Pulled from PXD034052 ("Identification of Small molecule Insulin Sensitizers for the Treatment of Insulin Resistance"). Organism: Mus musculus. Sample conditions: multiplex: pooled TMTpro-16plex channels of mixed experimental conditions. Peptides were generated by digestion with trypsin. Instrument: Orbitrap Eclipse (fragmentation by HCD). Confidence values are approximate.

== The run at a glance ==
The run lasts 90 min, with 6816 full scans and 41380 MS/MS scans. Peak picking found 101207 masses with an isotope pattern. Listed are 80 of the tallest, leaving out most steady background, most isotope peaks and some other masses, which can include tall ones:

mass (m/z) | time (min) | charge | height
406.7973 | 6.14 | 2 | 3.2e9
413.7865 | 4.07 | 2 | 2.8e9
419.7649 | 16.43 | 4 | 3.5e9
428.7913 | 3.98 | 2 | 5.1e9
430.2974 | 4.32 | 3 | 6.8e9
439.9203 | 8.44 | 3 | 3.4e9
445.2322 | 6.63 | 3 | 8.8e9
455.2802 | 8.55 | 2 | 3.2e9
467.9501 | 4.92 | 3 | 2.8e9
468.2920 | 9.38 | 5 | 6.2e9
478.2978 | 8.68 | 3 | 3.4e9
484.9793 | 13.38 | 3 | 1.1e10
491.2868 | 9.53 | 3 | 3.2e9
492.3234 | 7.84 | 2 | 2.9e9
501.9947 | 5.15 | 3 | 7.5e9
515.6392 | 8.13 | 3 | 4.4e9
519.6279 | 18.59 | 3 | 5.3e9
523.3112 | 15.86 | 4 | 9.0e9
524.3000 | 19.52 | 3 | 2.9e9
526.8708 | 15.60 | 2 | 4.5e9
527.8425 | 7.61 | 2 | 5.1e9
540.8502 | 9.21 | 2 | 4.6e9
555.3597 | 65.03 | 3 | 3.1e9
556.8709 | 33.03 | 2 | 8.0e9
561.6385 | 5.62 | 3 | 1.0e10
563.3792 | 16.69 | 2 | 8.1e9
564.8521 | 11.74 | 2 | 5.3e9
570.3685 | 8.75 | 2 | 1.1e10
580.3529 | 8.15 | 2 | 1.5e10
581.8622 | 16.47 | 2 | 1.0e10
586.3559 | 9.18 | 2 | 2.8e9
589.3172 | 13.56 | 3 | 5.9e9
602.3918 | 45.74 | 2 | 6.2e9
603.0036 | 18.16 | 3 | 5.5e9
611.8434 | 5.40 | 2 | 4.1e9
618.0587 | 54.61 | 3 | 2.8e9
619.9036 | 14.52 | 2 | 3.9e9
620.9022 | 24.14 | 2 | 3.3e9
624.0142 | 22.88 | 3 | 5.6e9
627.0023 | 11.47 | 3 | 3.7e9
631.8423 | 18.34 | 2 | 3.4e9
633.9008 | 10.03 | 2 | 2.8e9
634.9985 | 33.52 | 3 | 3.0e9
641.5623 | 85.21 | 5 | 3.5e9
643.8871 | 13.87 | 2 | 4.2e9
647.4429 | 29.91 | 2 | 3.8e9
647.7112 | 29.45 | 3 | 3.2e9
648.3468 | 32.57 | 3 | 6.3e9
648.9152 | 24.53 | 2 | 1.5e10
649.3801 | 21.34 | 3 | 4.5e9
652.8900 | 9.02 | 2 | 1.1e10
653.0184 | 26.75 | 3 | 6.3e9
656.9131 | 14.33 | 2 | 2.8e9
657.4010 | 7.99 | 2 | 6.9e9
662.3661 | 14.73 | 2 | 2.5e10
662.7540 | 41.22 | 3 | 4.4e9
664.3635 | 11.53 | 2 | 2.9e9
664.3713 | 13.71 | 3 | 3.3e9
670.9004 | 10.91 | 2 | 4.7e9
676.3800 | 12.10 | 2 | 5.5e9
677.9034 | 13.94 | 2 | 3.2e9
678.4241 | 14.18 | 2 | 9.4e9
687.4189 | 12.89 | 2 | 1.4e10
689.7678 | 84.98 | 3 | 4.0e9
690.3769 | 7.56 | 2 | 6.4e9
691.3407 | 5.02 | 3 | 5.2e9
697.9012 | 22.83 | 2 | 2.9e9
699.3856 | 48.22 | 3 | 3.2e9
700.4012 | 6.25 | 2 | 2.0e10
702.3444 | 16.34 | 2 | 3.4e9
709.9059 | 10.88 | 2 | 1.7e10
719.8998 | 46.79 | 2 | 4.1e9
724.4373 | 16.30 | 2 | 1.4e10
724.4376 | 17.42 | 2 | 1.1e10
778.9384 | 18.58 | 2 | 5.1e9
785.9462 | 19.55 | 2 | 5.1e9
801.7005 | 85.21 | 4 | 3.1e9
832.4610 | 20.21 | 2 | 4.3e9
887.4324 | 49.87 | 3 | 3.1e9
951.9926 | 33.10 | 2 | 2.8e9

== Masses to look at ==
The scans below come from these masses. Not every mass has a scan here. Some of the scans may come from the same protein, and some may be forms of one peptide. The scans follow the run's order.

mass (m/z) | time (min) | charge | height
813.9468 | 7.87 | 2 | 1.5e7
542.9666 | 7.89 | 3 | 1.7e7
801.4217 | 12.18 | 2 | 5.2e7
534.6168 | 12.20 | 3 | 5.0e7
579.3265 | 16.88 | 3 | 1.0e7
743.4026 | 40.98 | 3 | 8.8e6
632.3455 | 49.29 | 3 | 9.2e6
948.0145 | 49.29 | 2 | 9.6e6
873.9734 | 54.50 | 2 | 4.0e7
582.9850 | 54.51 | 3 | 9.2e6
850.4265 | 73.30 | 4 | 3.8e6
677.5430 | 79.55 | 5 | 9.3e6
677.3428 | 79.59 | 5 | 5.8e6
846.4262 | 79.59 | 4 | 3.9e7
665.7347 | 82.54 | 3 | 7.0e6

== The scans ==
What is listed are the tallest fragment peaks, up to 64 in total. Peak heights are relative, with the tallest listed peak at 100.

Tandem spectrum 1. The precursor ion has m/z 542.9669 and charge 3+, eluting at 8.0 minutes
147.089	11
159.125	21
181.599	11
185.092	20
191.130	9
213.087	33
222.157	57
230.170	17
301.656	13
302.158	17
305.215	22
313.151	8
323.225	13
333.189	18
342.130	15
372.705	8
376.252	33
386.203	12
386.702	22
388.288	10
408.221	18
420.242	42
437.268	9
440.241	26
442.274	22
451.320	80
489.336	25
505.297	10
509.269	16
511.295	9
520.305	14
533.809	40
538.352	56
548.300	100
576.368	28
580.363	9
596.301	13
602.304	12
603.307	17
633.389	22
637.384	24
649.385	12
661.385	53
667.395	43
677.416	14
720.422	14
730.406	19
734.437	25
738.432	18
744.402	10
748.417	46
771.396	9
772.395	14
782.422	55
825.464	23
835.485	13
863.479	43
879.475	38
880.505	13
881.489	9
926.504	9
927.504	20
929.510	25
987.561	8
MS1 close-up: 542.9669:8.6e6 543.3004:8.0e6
Peptide matches:
1. [TMTpro]-DQLSPDESK[TMTpro] (high, 99%)
Source protein: Reticulocalbin-1 (Rcn1, Q05186)
Interpreted peaks: 185.092 -> SP internal | 213.087 -> PD internal | 305.215 -> cleaved tag | 342.130 -> PDE internal | 420.242 -> b1 | 440.241 -> y5²⁺ | 451.320 -> y1 | 520.305 -> a2 | 538.352 -> y2 | 548.300 -> b2 | 633.389 -> a3 | 649.385 -> y3-H2O | 661.385 -> b3 | 667.395 -> y3 | 720.422 -> a4 | 730.406 -> b4-H2O | 748.417 -> b4 | 782.422 -> y4 | 879.475 -> y5

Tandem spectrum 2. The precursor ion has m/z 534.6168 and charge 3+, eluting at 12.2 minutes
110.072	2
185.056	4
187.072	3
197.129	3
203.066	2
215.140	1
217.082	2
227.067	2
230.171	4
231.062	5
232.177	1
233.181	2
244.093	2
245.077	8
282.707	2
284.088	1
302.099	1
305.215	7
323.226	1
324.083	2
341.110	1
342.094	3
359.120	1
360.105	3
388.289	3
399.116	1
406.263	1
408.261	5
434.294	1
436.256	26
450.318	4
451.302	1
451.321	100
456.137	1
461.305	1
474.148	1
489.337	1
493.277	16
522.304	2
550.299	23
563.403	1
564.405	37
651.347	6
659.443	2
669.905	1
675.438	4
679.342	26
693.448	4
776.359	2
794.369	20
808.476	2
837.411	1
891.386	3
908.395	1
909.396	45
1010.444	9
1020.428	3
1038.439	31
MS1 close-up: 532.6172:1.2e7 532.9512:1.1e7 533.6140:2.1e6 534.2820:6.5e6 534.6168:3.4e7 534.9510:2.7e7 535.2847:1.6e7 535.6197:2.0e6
Peptide matches:
1. [TMTpro]-MGGEDDELK[TMTpro] (high, 99%)
Source protein: Nuclear inhibitor of protein phosphatase 1 (Ppp1r8, Q8R3G1)
Interpreted peaks: 187.072 -> GE internal | 203.066 -> DD-CO internal | 217.082 -> ED-CO internal | 227.067 -> ED-H2O internal | 231.062 -> DD internal | 244.093 -> GGE internal | 245.077 -> ED internal | 282.707 -> y2²⁺ | 284.088 -> GED-H2O internal | 302.099 -> GED internal | 305.215 -> cleaved tag | 342.094 -> EDD-H2O internal | 359.120 -> GGED internal | 360.105 -> EDD internal | 408.261 -> a1 | 434.294 -> y1-NH3 | 436.256 -> b1 | 451.321 -> y1 | 493.277 -> b2 | 522.304 -> a3 | 550.299 -> b3 | 564.405 -> y2 | 651.347 -> a4 | 675.438 -> y3-H2O | 679.342 -> b4 | 693.448 -> y3 | 776.359 -> b5-H2O | 794.369 -> b5 | 808.476 -> y4 | 891.386 -> b6-H2O | 909.396 -> b6 | 1010.444 -> a7 | 1020.428 -> b7-H2O | 1038.439 -> b7

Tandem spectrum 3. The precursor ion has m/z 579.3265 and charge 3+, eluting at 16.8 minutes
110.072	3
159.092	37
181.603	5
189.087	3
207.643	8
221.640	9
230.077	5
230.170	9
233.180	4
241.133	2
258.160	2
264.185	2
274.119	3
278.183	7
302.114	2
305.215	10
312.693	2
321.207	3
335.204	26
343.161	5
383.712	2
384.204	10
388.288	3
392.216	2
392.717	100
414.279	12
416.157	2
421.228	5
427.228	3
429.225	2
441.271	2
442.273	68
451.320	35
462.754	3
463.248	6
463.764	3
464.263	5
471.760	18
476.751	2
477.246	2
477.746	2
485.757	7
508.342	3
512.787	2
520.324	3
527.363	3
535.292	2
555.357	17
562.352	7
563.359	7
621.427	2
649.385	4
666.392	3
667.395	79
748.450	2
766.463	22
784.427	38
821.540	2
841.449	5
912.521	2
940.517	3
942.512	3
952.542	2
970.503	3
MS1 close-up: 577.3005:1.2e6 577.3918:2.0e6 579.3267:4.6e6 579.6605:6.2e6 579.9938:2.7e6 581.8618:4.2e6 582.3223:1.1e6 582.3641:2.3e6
Peptide matches:
1. [TMTpro]-HINDWVSEK[TMTpro] (high, 99%)
Source protein: Serpin B8 (Serpinb8, O08800)
Interpreted peaks: 110.072 -> H immonium | 159.092 -> W immonium | 221.640 -> b1²⁺ | 230.077 -> ND internal | 274.119 -> DW-CO internal | 278.183 -> b2²⁺ | 302.114 -> DW internal | 305.215 -> cleaved tag | 335.204 -> b3²⁺ | 343.161 -> IND internal | 383.712 -> b4-H2O²⁺ | 384.204 -> b4-NH3²⁺ | 392.717 -> b4²⁺ | 414.279 -> a1 | 416.157 -> NDW internal | 442.273 -> b1 | 451.320 -> y1 | 476.751 -> b5-H2O²⁺ | 477.246 -> b5-NH3²⁺ | 477.746 -> b5-NH3²⁺ iso1 | 485.757 -> b5²⁺ | 527.363 -> a2 | 535.292 -> b6²⁺ | 555.357 -> b2 | 562.352 -> y2-H2O | 649.385 -> y3-H2O | 667.395 -> y3 | 748.450 -> y4-H2O | 766.463 -> y4 | 784.427 -> b4 | 942.512 -> a5 | 952.542 -> y5 | 970.503 -> b5

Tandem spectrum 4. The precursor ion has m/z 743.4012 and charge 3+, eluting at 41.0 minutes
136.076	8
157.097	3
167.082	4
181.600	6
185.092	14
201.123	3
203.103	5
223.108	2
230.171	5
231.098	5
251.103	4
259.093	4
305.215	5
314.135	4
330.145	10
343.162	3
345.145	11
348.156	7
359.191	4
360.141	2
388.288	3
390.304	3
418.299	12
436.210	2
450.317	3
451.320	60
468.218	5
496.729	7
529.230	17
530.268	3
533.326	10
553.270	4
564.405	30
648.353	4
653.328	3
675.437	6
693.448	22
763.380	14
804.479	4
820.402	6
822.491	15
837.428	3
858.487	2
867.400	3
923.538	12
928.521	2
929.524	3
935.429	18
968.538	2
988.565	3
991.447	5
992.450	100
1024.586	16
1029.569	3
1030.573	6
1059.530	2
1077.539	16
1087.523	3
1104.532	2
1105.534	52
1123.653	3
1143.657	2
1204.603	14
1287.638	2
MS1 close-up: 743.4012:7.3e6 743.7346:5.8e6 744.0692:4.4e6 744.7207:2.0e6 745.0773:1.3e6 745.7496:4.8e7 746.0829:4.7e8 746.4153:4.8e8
Peptide matches:
1. [TMTpro]-IDS[Formyl]DGDGLVTTEELK[TMTpro] (fairly high, 90%)
Source protein: Reticulocalbin-1 (Rcn1, Q05186)
Interpreted peaks: 185.092 -> TT-H2O internal | 201.123 -> VT internal | 203.103 -> TT internal | 231.098 -> TE internal | 259.093 -> EE internal | 305.215 -> cleaved tag | 343.162 -> GDGL internal | 360.141 -> TEE internal | 390.304 -> a1 | 418.299 -> b1 | 451.320 -> y1 | 533.326 -> b2 | 564.405 -> y2 | 648.353 -> b3 | 675.437 -> y3-H2O | 693.448 -> y3 | 763.380 -> b4 | 804.479 -> y4-H2O | 820.402 -> b5 | 822.491 -> y4 | 923.538 -> y5 | 935.429 -> b6 | 992.450 -> b7 | 1024.586 -> y6 | 1077.539 -> a8 | 1087.523 -> b8-H2O | 1105.534 -> b8 | 1123.653 -> y7 | 1204.603 -> b9 | 1287.638 -> b10-H2O

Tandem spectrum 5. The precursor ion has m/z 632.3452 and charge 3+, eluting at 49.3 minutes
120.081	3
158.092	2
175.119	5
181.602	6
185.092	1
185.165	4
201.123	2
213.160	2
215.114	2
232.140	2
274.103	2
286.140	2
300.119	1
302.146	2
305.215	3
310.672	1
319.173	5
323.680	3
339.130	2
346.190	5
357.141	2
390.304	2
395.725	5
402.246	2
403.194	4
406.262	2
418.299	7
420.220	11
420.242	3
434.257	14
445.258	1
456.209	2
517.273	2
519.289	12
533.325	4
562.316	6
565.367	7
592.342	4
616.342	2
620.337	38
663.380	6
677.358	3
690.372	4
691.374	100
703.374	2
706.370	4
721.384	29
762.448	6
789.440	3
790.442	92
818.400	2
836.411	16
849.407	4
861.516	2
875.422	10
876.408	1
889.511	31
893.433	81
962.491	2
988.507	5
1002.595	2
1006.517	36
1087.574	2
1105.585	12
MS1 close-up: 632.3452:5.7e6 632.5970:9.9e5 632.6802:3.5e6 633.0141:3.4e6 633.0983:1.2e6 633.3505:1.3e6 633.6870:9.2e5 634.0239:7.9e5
Peptide matches:
1. [TMTpro]-EWAVVLGDTTVTSGR (high, 99%)
Source protein: SPRY domain-containing protein 4 (Spryd4, Q91WK1)
Interpreted peaks: 158.092 -> y1-NH3 | 175.119 -> y1 | 185.165 -> VL-CO internal | 201.123 -> TV internal | 213.160 -> VL internal | 215.114 -> y2-NH3 | 232.140 -> y2 | 274.103 -> GDT internal | 286.140 -> LGD internal | 302.146 -> y3-NH3 | 305.215 -> cleaved tag | 310.672 -> y6²⁺ | 319.173 -> y3 | 403.194 -> y4-NH3 | 406.262 -> a1 | 420.220 -> y4 | 434.257 -> b1 | 519.289 -> y5 | 592.342 -> a2 | 620.337 -> b2 | 663.380 -> a3 | 691.374 -> b3 | 703.374 -> y7-H2O | 721.384 -> y7 | 762.448 -> a4 | 790.442 -> b4 | 818.400 -> y8-H2O | 836.411 -> y8 | 861.516 -> a5 | 875.422 -> y9-H2O | 876.408 -> y9-NH3 | 889.511 -> b5 | 893.433 -> y9 | 988.507 -> y10-H2O | 1002.595 -> b6 | 1006.517 -> y10 | 1087.574 -> y11-H2O | 1105.585 -> y11

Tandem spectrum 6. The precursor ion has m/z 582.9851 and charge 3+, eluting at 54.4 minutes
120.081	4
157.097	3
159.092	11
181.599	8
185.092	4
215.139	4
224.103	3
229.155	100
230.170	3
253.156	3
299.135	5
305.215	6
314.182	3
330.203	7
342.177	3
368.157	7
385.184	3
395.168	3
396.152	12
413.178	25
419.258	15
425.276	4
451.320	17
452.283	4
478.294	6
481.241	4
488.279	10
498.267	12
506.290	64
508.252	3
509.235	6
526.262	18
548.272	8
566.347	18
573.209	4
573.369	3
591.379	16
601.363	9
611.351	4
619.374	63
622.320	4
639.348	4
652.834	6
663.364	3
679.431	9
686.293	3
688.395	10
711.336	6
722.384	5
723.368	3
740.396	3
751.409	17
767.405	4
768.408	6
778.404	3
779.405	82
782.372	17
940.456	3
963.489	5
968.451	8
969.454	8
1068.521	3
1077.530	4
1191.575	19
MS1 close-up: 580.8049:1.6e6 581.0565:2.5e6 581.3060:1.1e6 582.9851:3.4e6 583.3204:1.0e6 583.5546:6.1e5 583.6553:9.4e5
Peptide matches:
1. [TMTpro]-NSLC[Carbamidomethyl]PSGGNILTPL (high, 99%)
Source protein: CD81 antigen (Cd81, P35762)
Interpreted peaks: 157.097 -> PS-CO internal | 185.092 -> PS internal | 215.139 -> LT internal | 229.155 -> y2 | 299.135 -> PSGG internal | 305.215 -> cleaved tag | 330.203 -> y3 | 342.177 -> GGNI internal | 413.178 -> PSGGN internal | 419.258 -> b1 | 425.276 -> y4-H2O | 478.294 -> a2 | 488.279 -> b2-H2O | 506.290 -> b2 | 526.262 -> PSGGNI internal | 591.379 -> a3 | 601.363 -> b3-H2O | 619.374 -> b3 | 751.409 -> a4 | 779.405 -> b4 | 963.489 -> b6 | 1077.530 -> b8 | 1191.575 -> b9

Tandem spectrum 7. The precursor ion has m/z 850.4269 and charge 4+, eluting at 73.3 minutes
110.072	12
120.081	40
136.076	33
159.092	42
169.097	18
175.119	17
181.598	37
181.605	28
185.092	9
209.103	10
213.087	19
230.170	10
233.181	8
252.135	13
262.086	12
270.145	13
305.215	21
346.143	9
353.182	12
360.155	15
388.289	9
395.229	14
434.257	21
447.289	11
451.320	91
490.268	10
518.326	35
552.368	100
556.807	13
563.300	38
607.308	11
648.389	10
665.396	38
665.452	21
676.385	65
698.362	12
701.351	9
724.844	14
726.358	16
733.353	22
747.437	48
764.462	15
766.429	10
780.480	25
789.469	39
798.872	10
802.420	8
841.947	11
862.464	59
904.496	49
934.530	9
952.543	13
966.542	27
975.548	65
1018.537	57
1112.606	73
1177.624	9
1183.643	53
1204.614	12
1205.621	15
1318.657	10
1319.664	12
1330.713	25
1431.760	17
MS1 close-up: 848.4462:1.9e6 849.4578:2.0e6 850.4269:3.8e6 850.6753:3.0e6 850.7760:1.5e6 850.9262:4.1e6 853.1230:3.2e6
Peptide matches:
1. [TMTpro]-EEILDNWNM[Oxidation]FVGSQATNYGEDLTK[TMTpro] (high, 99%)
Source protein: Reticulocalbin-1 (Rcn1, Q05186)
Interpreted peaks: 120.081 -> F immonium | 136.076 -> Y immonium | 159.092 -> W immonium | 262.086 -> NM[Oxidation] internal | 305.215 -> cleaved tag | 434.257 -> b1 | 451.320 -> y1 | 552.368 -> y2 | 563.300 -> b2 | 648.389 -> a3 | 665.452 -> y3 | 676.385 -> b3 | 780.480 -> y4 | 789.469 -> b4 | 904.496 -> b5 | 966.542 -> y6 | 1018.537 -> b6 | 1204.614 -> b7 | 1205.621 -> b7 iso1 | 1318.657 -> b8 | 1319.664 -> b8 iso1

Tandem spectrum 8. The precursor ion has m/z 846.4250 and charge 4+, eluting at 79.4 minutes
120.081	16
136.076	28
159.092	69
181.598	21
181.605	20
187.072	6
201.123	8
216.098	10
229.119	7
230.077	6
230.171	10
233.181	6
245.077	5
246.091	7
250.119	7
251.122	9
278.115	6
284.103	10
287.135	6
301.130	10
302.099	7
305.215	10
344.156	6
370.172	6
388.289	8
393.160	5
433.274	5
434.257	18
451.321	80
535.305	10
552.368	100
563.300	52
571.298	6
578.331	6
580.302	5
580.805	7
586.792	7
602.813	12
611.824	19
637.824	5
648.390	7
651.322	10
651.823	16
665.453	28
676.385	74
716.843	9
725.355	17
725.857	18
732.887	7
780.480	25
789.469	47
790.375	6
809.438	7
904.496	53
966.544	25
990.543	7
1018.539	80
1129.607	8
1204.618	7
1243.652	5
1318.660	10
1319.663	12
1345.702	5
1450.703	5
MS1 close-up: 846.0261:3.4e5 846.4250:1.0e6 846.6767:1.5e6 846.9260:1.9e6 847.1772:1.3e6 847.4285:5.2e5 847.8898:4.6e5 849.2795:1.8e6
Relative to scan 7, this peptide measures about 16.01 Da lighter. Shared peaks include that scan's b6, b7, b8, y1, y2, y3, y4 and y6.
Peptide matches:
1. [TMTpro]-EEILDNWNMFVGSQATNYGEDLTK[TMTpro] (high, 99%)
Source protein: Reticulocalbin-1 (Rcn1, Q05186)
Interpreted peaks: 120.081 -> F immonium | 136.076 -> Y immonium | 159.092 -> W immonium | 187.072 -> GE internal | 201.123 -> LD-CO internal | 216.098 -> SQ internal | 229.119 -> LD internal | 230.077 -> DN internal | 245.077 -> ED internal | 246.091 -> NM internal | 250.119 -> NY-CO internal | 278.115 -> NY internal | 287.135 -> SQA internal | 301.130 -> NW internal | 302.099 -> GED internal | 305.215 -> cleaved tag | 344.156 -> GSQA internal | 393.160 -> NMF internal | 434.257 -> b1 | 451.321 -> y1 | 535.305 -> a2 | 552.368 -> y2 | 563.300 -> b2 | 648.390 -> a3 | 665.453 -> y3 | 676.385 -> b3 | 780.480 -> y4 | 789.469 -> b4 | 904.496 -> b5 | 966.544 -> y6 | 990.543 -> a6 | 1018.539 -> b6 | 1129.607 -> y7 | 1204.618 -> b7 | 1243.652 -> y8 | 1318.660 -> b8 | 1319.663 -> b8 iso1

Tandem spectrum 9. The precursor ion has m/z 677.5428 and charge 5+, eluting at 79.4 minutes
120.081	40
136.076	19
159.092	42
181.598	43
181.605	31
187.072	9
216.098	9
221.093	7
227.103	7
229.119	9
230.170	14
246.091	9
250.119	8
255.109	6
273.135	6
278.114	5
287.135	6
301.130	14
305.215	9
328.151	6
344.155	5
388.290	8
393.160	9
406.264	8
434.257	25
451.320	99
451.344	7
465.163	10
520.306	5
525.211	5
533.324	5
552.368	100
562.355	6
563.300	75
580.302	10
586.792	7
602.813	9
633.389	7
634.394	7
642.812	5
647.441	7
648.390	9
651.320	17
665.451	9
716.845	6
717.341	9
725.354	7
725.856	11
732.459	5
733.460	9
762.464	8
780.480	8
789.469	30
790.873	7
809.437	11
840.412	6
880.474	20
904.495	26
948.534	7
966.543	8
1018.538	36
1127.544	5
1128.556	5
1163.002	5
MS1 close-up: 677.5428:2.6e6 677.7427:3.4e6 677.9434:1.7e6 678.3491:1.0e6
Peptide matches:
1. [TMTpro]-EEILDNWNMFVGSQATNYGEDLTK[TMTpro] isolated at M+1 (fairly high, 90%)
Source protein: Reticulocalbin-1 (Rcn1, Q05186)
Interpreted peaks: 120.081 -> F immonium | 136.076 -> Y immonium | 159.092 -> W immonium | 187.072 -> GE internal | 216.098 -> SQ internal | 221.093 -> YG internal | 229.119 -> LD internal | 246.091 -> NM internal | 250.119 -> NY-CO internal | 273.135 -> NW-CO internal | 278.114 -> NY internal | 287.135 -> SQA internal | 301.130 -> NW internal | 305.215 -> cleaved tag | 344.155 -> GSQA internal | 393.160 -> NMF internal | 406.264 -> a1 | 434.257 -> b1 | 451.320 -> y1 | 465.163 -> YGED internal | 552.368 -> y2 | 563.300 -> b2 | 647.441 -> y3-H2O | 648.390 -> a3 | 665.451 -> y3 | 762.464 -> y4-H2O | 780.480 -> y4 | 789.469 -> b4 | 904.495 -> b5 | 948.534 -> y6-H2O | 966.543 -> y6 | 1018.538 -> b6

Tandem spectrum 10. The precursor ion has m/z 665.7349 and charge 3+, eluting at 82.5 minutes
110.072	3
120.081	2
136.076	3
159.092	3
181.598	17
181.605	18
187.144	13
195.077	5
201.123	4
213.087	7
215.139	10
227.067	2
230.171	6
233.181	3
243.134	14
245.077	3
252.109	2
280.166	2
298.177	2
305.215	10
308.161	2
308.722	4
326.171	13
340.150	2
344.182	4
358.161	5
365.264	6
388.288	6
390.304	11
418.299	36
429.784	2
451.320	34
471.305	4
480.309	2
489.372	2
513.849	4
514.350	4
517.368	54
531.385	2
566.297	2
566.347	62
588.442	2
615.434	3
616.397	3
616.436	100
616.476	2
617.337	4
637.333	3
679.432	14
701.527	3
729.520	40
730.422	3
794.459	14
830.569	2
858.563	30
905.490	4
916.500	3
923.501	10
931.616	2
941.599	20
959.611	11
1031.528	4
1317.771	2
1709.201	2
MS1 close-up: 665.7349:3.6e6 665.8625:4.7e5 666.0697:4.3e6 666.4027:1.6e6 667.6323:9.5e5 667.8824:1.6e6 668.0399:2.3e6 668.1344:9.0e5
Peptide matches:
1. [TMTpro]-IVVLETLEDIDK[TMTpro] (high, 99%)
Source protein: Reticulocalbin-1 (Rcn1, Q05186)
Interpreted peaks: 187.144 -> TL-CO internal | 215.139 -> TL internal | 227.067 -> ED-H2O internal | 243.134 -> LE internal | 245.077 -> ED internal | 305.215 -> cleaved tag | 326.171 -> LET-H2O internal | 340.150 -> LED-H2O internal | 344.182 -> LET internal | 358.161 -> LED internal | 390.304 -> a1 | 418.299 -> b1 | 451.320 -> y1 | 489.372 -> a2 | 517.368 -> b2 | 566.347 -> y2 | 588.442 -> a3 | 616.436 -> b3 | 679.432 -> y3 | 701.527 -> a4 | 729.520 -> b4 | 794.459 -> y4 | 830.569 -> a5 | 858.563 -> b5 | 905.490 -> y5-H2O | 923.501 -> y5 | 931.616 -> a6 | 941.599 -> b6-H2O | 959.611 -> b6

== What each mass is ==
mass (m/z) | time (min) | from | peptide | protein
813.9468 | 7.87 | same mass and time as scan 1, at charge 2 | [TMTpro]-DQLSPDESK[TMTpro] | Rcn1
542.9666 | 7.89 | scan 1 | [TMTpro]-DQLSPDESK[TMTpro] | Rcn1
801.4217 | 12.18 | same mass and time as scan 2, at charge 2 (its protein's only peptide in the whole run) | [TMTpro]-MGGEDDELK[TMTpro] | Ppp1r8 (rests on one peptide)
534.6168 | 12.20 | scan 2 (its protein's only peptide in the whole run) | [TMTpro]-MGGEDDELK[TMTpro] | Ppp1r8 (rests on one peptide)
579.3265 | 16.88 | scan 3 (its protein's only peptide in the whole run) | [TMTpro]-HINDWVSEK[TMTpro] | Serpinb8 (rests on one peptide)
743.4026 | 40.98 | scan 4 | [TMTpro]-IDS[Formyl]DGDGLVTTEELK[TMTpro] | Rcn1
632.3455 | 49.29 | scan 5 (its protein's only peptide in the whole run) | [TMTpro]-EWAVVLGDTTVTSGR | Spryd4 (rests on one peptide)
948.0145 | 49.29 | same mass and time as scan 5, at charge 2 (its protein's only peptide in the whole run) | [TMTpro]-EWAVVLGDTTVTSGR | Spryd4 (rests on one peptide)
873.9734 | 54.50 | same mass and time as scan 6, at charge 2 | [TMTpro]-NSLC[Carbamidomethyl]PSGGNILTPL | Cd81
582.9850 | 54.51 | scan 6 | [TMTpro]-NSLC[Carbamidomethyl]PSGGNILTPL | Cd81
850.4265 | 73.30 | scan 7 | [TMTpro]-EEILDNWNM[Oxidation]FVGSQATNYGEDLTK[TMTpro] | Rcn1
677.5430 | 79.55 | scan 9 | [TMTpro]-EEILDNWNMFVGSQATNYGEDLTK[TMTpro] isolated at M+1 | Rcn1
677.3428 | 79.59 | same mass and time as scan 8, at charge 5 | [TMTpro]-EEILDNWNMFVGSQATNYGEDLTK[TMTpro] | Rcn1
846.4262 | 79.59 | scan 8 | [TMTpro]-EEILDNWNMFVGSQATNYGEDLTK[TMTpro] | Rcn1
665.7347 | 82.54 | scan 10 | [TMTpro]-IVVLETLEDIDK[TMTpro] | Rcn1

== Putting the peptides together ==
- Scans 1, 4, 7, 8, 9 and 10: 4 peptides of Reticulocalbin-1 (Rcn1, Q05186). These scans cover residues 67-75, 85-99, 200-211 and 297-320 of its 325 residues.